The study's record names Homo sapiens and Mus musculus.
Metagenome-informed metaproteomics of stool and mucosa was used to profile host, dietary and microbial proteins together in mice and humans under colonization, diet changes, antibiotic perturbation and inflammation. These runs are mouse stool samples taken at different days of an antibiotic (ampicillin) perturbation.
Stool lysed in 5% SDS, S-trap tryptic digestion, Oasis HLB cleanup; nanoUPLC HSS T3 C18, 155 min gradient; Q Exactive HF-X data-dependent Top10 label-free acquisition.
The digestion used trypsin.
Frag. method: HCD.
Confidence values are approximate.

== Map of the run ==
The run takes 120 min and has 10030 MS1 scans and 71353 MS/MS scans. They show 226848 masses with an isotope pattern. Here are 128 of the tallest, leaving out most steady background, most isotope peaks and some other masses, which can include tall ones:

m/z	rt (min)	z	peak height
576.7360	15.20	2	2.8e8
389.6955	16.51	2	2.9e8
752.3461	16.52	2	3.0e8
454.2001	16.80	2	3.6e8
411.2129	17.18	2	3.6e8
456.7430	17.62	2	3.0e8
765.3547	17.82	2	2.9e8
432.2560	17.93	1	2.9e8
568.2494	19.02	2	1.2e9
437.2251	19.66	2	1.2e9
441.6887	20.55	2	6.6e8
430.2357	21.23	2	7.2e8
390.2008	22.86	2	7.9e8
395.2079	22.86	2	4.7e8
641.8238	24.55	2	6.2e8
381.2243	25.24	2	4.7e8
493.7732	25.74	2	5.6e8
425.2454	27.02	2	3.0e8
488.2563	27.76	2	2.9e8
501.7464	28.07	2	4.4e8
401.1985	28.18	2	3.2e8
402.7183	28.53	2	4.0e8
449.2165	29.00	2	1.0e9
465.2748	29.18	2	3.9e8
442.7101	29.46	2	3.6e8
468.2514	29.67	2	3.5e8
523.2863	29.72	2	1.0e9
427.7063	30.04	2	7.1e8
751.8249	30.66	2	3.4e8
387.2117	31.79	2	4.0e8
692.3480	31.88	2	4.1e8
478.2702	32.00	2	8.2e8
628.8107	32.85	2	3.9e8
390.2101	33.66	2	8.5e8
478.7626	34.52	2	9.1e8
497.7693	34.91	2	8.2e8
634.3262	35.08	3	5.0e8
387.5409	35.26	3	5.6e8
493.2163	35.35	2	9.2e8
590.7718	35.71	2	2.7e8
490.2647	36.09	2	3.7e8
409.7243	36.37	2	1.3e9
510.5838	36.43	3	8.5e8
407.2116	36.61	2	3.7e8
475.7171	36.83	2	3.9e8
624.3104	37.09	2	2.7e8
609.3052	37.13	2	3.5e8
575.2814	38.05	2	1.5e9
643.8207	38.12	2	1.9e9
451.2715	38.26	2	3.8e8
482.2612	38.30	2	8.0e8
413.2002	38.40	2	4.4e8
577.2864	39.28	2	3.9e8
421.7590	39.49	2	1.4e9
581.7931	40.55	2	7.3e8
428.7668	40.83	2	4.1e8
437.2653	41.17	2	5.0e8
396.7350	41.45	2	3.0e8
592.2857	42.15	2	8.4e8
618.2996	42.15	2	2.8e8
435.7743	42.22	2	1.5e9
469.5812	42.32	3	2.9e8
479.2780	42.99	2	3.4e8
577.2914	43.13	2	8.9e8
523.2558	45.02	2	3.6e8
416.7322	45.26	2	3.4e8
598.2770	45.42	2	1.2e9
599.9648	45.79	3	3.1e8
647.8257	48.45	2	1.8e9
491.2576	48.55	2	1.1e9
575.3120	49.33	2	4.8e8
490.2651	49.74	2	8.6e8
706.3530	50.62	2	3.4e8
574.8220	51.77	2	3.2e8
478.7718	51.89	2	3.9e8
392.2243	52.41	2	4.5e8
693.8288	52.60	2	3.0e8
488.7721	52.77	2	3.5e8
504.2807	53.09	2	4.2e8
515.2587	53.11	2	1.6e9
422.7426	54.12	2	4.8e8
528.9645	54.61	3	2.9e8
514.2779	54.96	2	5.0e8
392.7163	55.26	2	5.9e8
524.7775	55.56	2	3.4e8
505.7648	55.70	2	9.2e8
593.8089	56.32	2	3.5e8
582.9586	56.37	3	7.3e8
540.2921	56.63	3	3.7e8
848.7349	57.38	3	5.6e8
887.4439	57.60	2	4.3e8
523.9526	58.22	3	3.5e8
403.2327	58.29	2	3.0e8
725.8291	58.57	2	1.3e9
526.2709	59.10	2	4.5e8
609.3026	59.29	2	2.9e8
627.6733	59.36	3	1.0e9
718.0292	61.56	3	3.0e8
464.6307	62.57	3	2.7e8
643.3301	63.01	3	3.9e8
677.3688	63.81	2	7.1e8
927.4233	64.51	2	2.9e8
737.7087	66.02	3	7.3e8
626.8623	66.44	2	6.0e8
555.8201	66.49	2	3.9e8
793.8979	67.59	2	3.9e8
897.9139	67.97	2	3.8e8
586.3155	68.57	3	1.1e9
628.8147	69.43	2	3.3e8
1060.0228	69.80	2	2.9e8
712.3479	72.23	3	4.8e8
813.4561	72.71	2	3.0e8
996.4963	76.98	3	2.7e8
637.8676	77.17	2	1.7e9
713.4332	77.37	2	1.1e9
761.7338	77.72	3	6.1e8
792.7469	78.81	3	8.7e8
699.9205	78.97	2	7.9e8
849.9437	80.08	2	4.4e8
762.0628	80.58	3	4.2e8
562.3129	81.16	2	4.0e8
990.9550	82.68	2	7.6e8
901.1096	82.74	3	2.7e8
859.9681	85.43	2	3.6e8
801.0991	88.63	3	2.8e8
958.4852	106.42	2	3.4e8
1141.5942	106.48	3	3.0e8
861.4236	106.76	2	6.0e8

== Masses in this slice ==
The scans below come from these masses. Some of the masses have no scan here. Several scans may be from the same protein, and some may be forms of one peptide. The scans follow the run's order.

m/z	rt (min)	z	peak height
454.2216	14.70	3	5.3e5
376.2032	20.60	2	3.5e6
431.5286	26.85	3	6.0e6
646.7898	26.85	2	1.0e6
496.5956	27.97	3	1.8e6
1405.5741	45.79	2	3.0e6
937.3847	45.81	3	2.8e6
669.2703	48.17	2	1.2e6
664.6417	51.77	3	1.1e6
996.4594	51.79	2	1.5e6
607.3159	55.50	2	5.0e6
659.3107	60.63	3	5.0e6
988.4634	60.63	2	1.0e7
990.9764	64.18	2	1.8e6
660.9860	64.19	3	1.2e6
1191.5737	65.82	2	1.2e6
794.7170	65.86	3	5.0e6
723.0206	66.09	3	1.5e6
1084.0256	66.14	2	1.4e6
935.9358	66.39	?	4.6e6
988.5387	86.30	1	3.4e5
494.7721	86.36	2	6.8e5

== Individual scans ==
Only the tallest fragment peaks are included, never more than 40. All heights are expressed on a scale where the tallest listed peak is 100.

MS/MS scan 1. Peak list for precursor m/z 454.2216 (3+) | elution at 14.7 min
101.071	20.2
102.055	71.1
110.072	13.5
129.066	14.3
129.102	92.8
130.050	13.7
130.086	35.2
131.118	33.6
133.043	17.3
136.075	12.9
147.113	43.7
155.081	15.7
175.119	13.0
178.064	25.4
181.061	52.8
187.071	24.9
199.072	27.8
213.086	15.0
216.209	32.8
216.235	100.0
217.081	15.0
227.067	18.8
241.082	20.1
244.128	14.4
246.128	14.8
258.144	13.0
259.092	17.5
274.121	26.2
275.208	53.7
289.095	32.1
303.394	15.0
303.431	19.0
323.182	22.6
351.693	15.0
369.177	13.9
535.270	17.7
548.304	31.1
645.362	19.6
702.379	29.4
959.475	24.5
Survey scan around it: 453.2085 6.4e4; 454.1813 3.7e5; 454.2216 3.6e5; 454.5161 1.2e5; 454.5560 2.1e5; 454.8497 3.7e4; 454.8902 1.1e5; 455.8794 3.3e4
Top candidate: IC[+57.0215]QAGEGPSADKK
Posterior probability: 99%
From: Polymeric immunoglobulin receptor (Pigr, O70570, Mus musculus)
Marked peaks:
- y1-H2O, 129.102
- Imm-E, 102.055
- y2, 275.208
- y1, 147.113
- y1-NH3, 130.086
- y5, 548.304
- y7, 702.379
- b2, 274.121
- y10, 959.475
- y6²⁺, 323.182
- Imm-Q, 101.071
- y6, 645.362
- y11-H2O²⁺, 535.270
- Imm-C(cam), 133.043
- y7²⁺, 351.693
- a2, 246.128

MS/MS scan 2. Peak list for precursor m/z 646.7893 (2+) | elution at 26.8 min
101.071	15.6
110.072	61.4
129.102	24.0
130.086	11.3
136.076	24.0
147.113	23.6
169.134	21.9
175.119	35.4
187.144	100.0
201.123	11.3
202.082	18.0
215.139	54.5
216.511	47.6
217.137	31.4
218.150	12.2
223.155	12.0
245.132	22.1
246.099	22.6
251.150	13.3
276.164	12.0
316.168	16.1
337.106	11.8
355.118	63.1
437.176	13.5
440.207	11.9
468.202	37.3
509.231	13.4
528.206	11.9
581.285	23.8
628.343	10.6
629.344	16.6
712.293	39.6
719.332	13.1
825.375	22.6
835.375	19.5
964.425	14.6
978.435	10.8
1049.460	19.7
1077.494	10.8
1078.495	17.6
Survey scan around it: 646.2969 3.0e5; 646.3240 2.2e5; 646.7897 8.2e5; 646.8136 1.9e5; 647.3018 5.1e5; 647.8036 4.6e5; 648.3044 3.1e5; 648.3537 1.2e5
Top candidate: GC[+57.0215]HILPSHDEGA
Posterior probability: 90%
From: Polymeric immunoglobulin receptor (Pigr, O70570, Mus musculus)
Marked peaks:
- b3, 355.118
- Imm-H, 110.072
- y7, 712.293
- b4, 468.202
- b5, 581.285
- y8, 825.375
- internal PSHD, 437.176
- b9²⁺, 509.231
- y5, 528.206
- a4, 440.207
- b3-H2O, 337.106

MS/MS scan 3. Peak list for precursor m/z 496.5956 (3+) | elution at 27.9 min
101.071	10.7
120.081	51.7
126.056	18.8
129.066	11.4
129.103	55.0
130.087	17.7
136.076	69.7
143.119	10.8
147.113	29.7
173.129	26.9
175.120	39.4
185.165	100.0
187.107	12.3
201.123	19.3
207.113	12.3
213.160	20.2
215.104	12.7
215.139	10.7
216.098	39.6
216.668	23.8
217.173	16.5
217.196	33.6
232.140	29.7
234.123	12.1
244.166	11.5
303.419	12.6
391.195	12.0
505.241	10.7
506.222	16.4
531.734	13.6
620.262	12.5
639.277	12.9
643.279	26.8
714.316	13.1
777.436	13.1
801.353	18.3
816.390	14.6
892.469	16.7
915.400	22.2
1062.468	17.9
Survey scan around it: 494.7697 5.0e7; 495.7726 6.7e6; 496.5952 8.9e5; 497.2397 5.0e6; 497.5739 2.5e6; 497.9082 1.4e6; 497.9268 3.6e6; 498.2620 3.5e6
Top candidate: no peptide assigned
Some peaks fit a peptide that may have been co-isolated: VITNFNSAHDTDR [z=3] - y1 175.120, b2 213.160, y3 391.195, y4 506.222, y5 643.279, y6 714.316, y7 801.353

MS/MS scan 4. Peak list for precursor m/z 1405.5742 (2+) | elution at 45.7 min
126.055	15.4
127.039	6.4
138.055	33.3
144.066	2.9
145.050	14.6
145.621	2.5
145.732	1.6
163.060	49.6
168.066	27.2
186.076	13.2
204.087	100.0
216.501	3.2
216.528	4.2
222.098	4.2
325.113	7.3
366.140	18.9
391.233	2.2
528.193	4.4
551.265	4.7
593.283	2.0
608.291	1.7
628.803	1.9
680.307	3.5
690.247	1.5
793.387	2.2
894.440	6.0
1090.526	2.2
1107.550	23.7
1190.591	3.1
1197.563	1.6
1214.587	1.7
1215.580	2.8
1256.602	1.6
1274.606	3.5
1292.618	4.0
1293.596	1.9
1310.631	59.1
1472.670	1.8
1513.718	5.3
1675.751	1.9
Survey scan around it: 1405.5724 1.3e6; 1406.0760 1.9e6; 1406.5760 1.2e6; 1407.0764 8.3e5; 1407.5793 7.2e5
Top candidate: N[+1702.5813]VTIEC[+57.0215]PFK
Posterior probability: 90%
From: Polymeric immunoglobulin receptor (Pigr, O70570, Mus musculus)
Marked peaks:
- ox HexNAc, 204.087
- Y1, 1310.631
- ox HexNAc fragment, 138.055
- ox HexNAc-2H2O, 168.066
- Y0, 1107.550
- ox HexHexNAc, 366.140
- ox HexNAc-H2O, 186.076
- y7, 894.440
- Y2, 1513.718
- y4, 551.265
- ox Hex2HexNAc, 528.193
- y5, 680.307
- ox HexNAc fragment, 144.066
- y3, 391.233
- y6, 793.387
- Y3, 1675.751

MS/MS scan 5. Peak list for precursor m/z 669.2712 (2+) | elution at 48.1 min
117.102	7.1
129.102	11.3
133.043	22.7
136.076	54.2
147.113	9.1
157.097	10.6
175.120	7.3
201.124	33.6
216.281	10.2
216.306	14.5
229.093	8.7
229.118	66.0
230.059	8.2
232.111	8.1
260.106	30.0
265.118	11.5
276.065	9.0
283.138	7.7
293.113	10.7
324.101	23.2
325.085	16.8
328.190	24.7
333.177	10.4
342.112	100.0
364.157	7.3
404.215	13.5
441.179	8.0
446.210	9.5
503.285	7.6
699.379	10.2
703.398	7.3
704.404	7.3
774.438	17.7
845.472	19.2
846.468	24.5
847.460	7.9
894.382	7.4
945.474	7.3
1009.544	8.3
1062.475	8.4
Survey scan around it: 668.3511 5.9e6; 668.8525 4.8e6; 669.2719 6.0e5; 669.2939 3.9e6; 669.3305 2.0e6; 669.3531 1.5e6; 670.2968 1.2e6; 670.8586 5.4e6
Top candidate: C[+57.0215]DPAGYYC[+57.0215]GFK
Posterior probability: 55%
From: Proteasome subunit alpha type-6 (Psma6, Q9QUM9, Mus musculus), if the peptide is right
Marked peaks:
- Imm-Y, 136.076
- a1, 133.043
- y1-H2O, 129.102
- y1, 147.113
- b2, 276.065
- y9, 1062.475
- y7, 894.382

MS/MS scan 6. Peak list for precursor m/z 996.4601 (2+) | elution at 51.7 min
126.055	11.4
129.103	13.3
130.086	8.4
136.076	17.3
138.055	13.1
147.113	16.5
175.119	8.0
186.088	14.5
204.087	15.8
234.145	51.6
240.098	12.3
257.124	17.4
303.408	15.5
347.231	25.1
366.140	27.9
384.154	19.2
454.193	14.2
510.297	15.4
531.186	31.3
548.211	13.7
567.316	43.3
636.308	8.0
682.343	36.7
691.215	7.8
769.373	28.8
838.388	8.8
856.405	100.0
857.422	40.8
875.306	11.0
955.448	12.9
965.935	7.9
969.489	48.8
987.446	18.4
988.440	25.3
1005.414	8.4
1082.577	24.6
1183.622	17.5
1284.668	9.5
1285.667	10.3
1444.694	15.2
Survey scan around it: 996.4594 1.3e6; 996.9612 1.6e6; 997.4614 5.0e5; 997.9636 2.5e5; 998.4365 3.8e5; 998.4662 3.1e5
Top candidate: QGASGM[+15.9949]C[+57.0215]TTLISSN[+0.9840]GYLSK
Posterior probability: 99%
From: Polymeric immunoglobulin receptor (Pigr, O70570, Mus musculus)
Marked peaks:
- y8, 856.405
- y2, 234.145
- y9, 969.489
- y5, 567.316
- y6, 682.343
- b6-NH3, 531.186
- y7, 769.373
- y3, 347.231
- y10, 1082.577
- b5-NH3, 384.154
- prec-H2O²⁺, 987.446
- y11, 1183.622
- b3, 257.124
- Imm-Y, 136.076
- y1, 147.113
- y4, 510.297
- y13, 1444.694
- b2, 186.088
- b6, 548.211
- y1-H2O, 129.103
- b3-NH3, 240.098
- y12 M+1, 1285.667
- y12, 1284.668
- y8-H2O, 838.388
- b10-H2O, 1005.414
- y1-NH3, 130.086
- b7-NH3, 691.215

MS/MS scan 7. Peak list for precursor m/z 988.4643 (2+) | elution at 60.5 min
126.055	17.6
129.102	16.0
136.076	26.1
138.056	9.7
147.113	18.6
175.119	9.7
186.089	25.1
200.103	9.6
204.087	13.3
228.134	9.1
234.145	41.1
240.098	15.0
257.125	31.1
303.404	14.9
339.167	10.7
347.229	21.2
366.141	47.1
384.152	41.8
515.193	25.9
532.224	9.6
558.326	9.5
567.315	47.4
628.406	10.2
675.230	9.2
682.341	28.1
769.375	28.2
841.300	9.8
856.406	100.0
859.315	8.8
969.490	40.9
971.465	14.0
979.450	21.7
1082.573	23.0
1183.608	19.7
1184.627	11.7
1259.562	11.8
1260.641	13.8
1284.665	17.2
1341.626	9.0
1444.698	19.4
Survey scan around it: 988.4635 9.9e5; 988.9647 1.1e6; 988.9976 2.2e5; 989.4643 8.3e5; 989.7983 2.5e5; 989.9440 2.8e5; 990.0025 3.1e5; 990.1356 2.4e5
Compared with scan 6, this peptide measures about 15.99 Da lighter. Shared peaks include scan 6's y5, y6, y7, y8, y9, y10, y12 and y13. Shifted by that mass: that scan's b6 to 532.224.
Top candidate: QGASGMC[+57.0215]TTLISSN[+0.9840]GYLSK
Posterior probability: 99%
From: Polymeric immunoglobulin receptor (Pigr, O70570, Mus musculus)
Marked peaks:
- y8, 856.406
- y5, 567.315
- b5-NH3, 384.152
- y2, 234.145
- y9, 969.490
- b3, 257.125
- y7, 769.375
- y6, 682.341
- Imm-Y, 136.076
- b6-NH3, 515.193
- b2, 186.089
- y10, 1082.573
- prec-H2O²⁺, 979.450
- y3, 347.229
- y13, 1444.698
- y1, 147.113
- y12, 1284.665
- y1-H2O, 129.102
- b3-NH3, 240.098
- b6, 532.224
- b7-NH3, 675.230

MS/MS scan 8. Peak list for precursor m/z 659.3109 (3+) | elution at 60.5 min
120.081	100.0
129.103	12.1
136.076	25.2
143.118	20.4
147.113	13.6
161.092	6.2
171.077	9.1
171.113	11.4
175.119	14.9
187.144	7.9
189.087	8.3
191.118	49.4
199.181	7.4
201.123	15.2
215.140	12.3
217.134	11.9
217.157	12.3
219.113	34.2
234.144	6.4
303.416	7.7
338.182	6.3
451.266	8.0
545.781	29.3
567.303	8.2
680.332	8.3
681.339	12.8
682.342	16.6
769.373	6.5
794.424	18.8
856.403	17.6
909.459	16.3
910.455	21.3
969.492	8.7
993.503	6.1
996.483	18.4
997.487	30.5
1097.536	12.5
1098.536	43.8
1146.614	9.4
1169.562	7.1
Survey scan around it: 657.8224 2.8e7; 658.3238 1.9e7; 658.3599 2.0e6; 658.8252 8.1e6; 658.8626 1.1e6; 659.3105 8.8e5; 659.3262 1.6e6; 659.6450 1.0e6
Same neutral mass as scan 7, in a different charge state and at about the same time. Shared peaks include scan 7's y1, y2, y6, y7, y8 and y9.
Top candidate: QGASGMC[+57.0215]TTLISSN[+0.9840]GYLSK
Posterior probability: 85%
From: Polymeric immunoglobulin receptor (Pigr, O70570, Mus musculus)
Marked peaks:
- Imm-Y, 136.076
- y8, 856.403
- y6, 682.342
- y1, 147.113
- y1-H2O, 129.103
- y9, 969.492
- y7, 769.373
- y2, 234.144

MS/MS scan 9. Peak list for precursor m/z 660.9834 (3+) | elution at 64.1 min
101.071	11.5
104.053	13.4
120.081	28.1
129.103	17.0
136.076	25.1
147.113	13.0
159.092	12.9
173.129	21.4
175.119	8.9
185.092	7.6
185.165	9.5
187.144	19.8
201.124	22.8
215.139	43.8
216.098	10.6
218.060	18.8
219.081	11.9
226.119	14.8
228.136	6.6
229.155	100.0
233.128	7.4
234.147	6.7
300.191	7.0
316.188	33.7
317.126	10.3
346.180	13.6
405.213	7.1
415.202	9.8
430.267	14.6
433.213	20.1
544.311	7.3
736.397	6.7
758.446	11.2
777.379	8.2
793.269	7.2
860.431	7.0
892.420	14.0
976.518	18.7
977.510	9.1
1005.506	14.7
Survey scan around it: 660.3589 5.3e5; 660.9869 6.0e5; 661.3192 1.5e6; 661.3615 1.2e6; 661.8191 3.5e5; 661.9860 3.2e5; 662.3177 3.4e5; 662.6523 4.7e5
Top candidate: SC[+57.0215]DQSSQLVSMTLNPVSK
Posterior probability: 90%
From: Polymeric immunoglobulin receptor (Pigr, O70570, Mus musculus)
Marked peaks:
- y3-NH3, 316.188
- y9, 976.518
- y1-H2O, 129.103
- y4, 430.267
- Imm-M, 104.053
- y1, 147.113
- Imm-Q, 101.071
- y7, 758.446
- y5, 544.311
- b7, 793.269
- y2, 234.147

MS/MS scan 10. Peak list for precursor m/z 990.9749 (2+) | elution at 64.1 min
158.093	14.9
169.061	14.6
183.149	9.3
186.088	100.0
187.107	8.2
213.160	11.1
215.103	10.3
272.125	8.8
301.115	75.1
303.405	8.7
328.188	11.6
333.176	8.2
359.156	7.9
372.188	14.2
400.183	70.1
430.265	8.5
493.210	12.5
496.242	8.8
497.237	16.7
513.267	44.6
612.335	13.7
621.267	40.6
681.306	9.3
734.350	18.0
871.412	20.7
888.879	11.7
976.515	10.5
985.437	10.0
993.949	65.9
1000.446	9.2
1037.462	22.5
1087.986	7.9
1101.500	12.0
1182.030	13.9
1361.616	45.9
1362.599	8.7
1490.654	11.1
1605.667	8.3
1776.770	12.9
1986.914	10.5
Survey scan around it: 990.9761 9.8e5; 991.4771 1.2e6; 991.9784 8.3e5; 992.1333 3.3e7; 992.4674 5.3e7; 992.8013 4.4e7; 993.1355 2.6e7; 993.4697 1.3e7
Top candidate: SC[+57.0215]DQSSQLVSMTLNPVSK
Posterior probability: 50%
From: Polymeric immunoglobulin receptor (Pigr, O70570, Mus musculus), if the peptide is right
Marked peaks:
- y9, 976.515
- y4, 430.265

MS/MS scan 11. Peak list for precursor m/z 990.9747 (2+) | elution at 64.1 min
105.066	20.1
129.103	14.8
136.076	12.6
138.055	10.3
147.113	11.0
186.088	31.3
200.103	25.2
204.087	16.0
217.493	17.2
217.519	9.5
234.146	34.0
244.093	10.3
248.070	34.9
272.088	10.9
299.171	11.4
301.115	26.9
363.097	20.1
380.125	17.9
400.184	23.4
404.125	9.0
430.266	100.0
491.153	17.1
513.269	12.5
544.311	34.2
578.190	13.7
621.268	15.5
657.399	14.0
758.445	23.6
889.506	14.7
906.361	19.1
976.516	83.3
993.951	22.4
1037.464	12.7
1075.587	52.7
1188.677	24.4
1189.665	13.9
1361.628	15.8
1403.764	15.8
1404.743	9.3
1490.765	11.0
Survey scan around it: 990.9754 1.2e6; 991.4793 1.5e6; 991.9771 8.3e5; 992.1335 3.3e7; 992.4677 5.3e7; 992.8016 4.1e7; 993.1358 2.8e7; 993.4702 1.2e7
The same neutral mass as scan 9, in a different charge state and at about the same time. Shared peaks include that scan's y1, y2, y4, y5, y7 and y9.
Top candidate: SC[+57.0215]DQSSQLVSMTLNPVSK
Posterior probability: 99%
From: Polymeric immunoglobulin receptor (Pigr, O70570, Mus musculus)
Marked peaks:
- y4, 430.266
- y9, 976.516
- y10, 1075.587
- b2, 248.070
- y5, 544.311
- y2, 234.146
- y11, 1188.677
- y7, 758.445
- b3, 363.097
- b8, 906.361
- b4, 491.153
- y13, 1403.764
- y1-H2O, 129.103
- y6, 657.399
- b5, 578.190
- y1, 147.113
- internal DQ, 244.093
- internal C[+57.0215]DQ, 404.125

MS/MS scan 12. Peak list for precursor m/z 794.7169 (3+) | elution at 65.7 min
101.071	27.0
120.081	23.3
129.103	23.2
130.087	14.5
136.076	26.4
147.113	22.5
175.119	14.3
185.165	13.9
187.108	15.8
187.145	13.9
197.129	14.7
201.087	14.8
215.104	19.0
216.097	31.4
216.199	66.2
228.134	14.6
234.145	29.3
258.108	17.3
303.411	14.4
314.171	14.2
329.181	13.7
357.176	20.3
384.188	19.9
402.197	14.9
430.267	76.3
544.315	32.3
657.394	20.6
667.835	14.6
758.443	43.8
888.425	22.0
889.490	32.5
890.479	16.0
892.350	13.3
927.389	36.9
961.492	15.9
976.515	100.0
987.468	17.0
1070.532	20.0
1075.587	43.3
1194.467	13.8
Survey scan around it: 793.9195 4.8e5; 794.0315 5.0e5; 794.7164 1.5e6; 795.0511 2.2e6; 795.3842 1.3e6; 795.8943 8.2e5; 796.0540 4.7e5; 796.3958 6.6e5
Relative to scan 11, this peptide measures about 401.19 Da heavier. Shared peaks include scan 11's y1, y2, y4, y5, y6, y7, y9 and y10. Moved by the same mass: that scan's b4 to 892.350 (b8 here).
Top candidate: QSSVSC[+57.0215]DQSSQLVSMTLNPVSK
Posterior probability: 99%
From: Polymeric immunoglobulin receptor (Pigr, O70570, Mus musculus)
Marked peaks:
- y9, 976.515
- y4, 430.267
- y7, 758.443
- y10, 1075.587
- y8, 889.490
- y5, 544.315
- b2, 216.097
- y2, 234.145
- a1, 101.071
- y1-H2O, 129.103
- y1, 147.113
- y6, 657.394
- b4-H2O, 384.188
- internal SV, 187.108
- b4, 402.197
- internal PV, 197.129
- internal LN, 228.134
- y1-NH3, 130.087
- b11, 1194.467
- internal SQL, 329.181
- b8, 892.350

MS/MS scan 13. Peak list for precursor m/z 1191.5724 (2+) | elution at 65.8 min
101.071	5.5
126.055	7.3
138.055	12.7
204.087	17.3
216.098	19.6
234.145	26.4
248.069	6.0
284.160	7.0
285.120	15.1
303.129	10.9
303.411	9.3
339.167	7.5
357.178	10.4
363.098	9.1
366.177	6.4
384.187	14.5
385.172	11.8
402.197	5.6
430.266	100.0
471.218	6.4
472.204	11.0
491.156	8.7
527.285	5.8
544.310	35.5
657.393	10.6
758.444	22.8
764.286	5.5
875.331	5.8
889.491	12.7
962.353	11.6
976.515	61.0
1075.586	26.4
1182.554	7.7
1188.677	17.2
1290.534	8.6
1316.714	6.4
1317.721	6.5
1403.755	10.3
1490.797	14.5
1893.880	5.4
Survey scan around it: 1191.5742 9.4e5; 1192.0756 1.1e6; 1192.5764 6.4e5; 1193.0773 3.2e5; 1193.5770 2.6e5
The same neutral mass as scan 12, in a different charge state and at about the same time. The peaks in common include that scan's y2, y4, y5, y6, y7, y8, y9 and y10.
Top candidate: QSSVSC[+57.0215]DQSSQLVSMTLNPVSK
Posterior probability: 99%
From: Polymeric immunoglobulin receptor (Pigr, O70570, Mus musculus)
Marked peaks:
- y4, 430.266
- y9, 976.515
- y5, 544.310
- y10, 1075.586
- y2, 234.145
- y7, 758.444
- b2, 216.098
- y11, 1188.677
- b3-H2O, 285.120
- b4-H2O, 384.187
- y14, 1490.797
- y8, 889.491
- b4-NH3, 385.172
- b9-NH3, 962.353
- b5-NH3, 472.204
- b3, 303.129
- y6, 657.393
- y13, 1403.755
- internal SC[+57.0215]D, 363.098
- internal SC[+57.0215]DQ, 491.156
- b12-NH3, 1290.534
- prec-H2O²⁺, 1182.554
- internal PVS, 284.160
- y12 M+1, 1317.721
- y12, 1316.714
- b5-H2O, 471.218
- internal SC[+57.0215], 248.069
- y5-NH3, 527.285
- b8-NH3, 875.331
- b4, 402.197
- b7, 764.286
- a1, 101.071
- y17, 1893.880

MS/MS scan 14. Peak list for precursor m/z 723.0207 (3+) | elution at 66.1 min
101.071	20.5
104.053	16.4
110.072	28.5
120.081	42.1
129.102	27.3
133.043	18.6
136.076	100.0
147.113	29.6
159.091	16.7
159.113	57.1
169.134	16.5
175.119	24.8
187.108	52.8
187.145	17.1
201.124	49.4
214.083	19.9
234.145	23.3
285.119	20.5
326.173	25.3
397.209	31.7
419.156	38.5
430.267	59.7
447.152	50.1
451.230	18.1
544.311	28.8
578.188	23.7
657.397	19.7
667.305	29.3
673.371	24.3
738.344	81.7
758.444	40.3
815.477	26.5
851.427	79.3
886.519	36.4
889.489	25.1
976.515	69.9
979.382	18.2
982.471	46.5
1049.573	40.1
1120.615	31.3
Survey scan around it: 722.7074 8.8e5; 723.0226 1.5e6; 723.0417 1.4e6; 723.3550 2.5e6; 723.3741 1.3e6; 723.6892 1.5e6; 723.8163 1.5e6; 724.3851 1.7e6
Relative to scan 11, this peptide measures about 186.11 Da heavier. The peaks in common include scan 11's y1, y2, y4, y5, y6, y7 and y9.
Top candidate: SVSC[+57.0215]DQSSQLVSMTLNPVSK
Posterior probability: 99%
From: Polymeric immunoglobulin receptor (Pigr, O70570, Mus musculus)
Marked peaks:
- y9, 976.515
- y4, 430.267
- a2, 159.113
- b2, 187.108
- y18-NH3²⁺, 982.471
- y7, 758.444
- y1, 147.113
- y5, 544.311
- y1-H2O, 129.102
- y8, 889.489
- y2, 234.145
- Imm-Q, 101.071
- y6, 657.397
- Imm-C(cam), 133.043
- b9, 979.382
- Imm-M, 104.053

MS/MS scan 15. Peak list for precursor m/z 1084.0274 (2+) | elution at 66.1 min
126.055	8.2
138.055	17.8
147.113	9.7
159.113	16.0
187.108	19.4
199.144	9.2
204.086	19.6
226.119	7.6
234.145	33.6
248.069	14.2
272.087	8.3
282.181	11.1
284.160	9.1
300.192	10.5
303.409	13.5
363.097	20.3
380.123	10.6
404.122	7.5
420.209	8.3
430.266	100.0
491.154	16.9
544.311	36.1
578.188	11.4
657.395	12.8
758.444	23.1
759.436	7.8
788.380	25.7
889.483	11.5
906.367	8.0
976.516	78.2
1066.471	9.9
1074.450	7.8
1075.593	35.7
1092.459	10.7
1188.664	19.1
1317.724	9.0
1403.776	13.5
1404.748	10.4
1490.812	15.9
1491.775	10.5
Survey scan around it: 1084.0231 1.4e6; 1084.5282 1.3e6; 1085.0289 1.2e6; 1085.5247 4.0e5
The same neutral mass as scan 14, in a different charge state and at about the same time. The peaks in common include that scan's y1, y2, y4, y5, y6, y7, y8 and y9.
Top candidate: SVSC[+57.0215]DQSSQLVSMTLNPVSK
Posterior probability: 99%
From: Polymeric immunoglobulin receptor (Pigr, O70570, Mus musculus)
Marked peaks:
- y4, 430.266
- y9, 976.516
- y5, 544.311
- y10, 1075.593
- y2, 234.145
- y7, 758.444
- internal SC[+57.0215]D, 363.097
- b2, 187.108
- y11, 1188.664
- internal SC[+57.0215]DQ, 491.154
- a2, 159.113
- y14, 1490.812
- internal SC[+57.0215], 248.069
- y13, 1403.776
- y6, 657.395
- y8, 889.483
- internal LVS-H2O, 282.181
- b10, 1092.459
- internal LVS, 300.192
- y1, 147.113
- internal PVS, 284.160
- b10-H2O, 1074.450
- internal C[+57.0215]DQ, 404.122

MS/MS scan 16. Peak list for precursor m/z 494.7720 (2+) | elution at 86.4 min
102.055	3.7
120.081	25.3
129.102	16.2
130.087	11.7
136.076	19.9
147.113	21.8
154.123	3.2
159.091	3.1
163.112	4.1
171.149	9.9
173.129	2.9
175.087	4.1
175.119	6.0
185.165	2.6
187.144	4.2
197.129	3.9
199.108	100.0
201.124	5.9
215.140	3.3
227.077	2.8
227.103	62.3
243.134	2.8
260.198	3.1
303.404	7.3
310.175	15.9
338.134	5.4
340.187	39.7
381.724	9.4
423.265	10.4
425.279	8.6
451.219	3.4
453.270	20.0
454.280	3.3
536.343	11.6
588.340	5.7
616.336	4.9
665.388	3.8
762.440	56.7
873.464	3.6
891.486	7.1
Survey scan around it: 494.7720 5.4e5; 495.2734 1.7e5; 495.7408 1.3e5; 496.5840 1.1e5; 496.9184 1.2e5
Top candidate: PEPELLYK
Posterior probability: 99%
From: Polymeric immunoglobulin receptor (Pigr, O70570, Mus musculus)
Marked peaks:
- a2, 199.108
- b2, 227.103
- y6, 762.440
- internal PEL, 340.187
- y1, 147.113
- internal PELL, 453.270
- Imm-Y, 136.076
- y1-H2O, 129.102
- y2, 310.175
- y1-NH3, 130.087
- y4, 536.343
- y3, 423.265
- y6²⁺, 381.724
- y7, 891.486
- internal PELLY, 616.336
- y5, 665.388
- Imm-E, 102.055
- internal EL-CO, 215.140
- internal EL, 243.134

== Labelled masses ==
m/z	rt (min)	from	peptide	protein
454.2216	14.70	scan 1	IC[+57.0215]QAGEGPSADKK	Pigr
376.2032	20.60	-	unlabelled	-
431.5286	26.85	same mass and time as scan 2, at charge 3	GC[+57.0215]HILPSHDEGA	Pigr
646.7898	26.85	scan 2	GC[+57.0215]HILPSHDEGA	Pigr
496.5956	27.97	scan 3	unlabelled	-
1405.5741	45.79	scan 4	N[+1702.5813]VTIEC[+57.0215]PFK	Pigr
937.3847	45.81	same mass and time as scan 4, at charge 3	N[+1702.5813]VTIEC[+57.0215]PFK	Pigr
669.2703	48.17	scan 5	C[+57.0215]DPAGYYC[+57.0215]GFK (uncertain)	Psma6, if the peptide is right
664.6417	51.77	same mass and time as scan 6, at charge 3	QGASGM[+15.9949]C[+57.0215]TTLISSN[+0.9840]GYLSK	Pigr
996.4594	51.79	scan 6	QGASGM[+15.9949]C[+57.0215]TTLISSN[+0.9840]GYLSK	Pigr
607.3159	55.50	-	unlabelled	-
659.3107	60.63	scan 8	QGASGMC[+57.0215]TTLISSN[+0.9840]GYLSK	Pigr
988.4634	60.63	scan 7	QGASGMC[+57.0215]TTLISSN[+0.9840]GYLSK	Pigr
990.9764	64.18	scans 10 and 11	SC[+57.0215]DQSSQLVSMTLNPVSK	Pigr
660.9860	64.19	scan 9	SC[+57.0215]DQSSQLVSMTLNPVSK	Pigr
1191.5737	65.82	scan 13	QSSVSC[+57.0215]DQSSQLVSMTLNPVSK	Pigr
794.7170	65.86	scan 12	QSSVSC[+57.0215]DQSSQLVSMTLNPVSK	Pigr
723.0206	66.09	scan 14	SVSC[+57.0215]DQSSQLVSMTLNPVSK	Pigr
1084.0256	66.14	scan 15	SVSC[+57.0215]DQSSQLVSMTLNPVSK	Pigr
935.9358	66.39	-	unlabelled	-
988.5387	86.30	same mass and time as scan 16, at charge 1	PEPELLYK	Pigr
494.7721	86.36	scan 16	PEPELLYK	Pigr

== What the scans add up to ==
- Scans 1, 2, 4, 6, 7, 8, 9, 11, 12, 13, 14, 15 and 16: 8 peptides of Polymeric immunoglobulin receptor (Pigr, O70570, Mus musculus). These scans cover residues 58-76, 147-155, 219-231, 240-247, 504-515 and 517-538 of its 771 residues. Scan 10 may belong here too.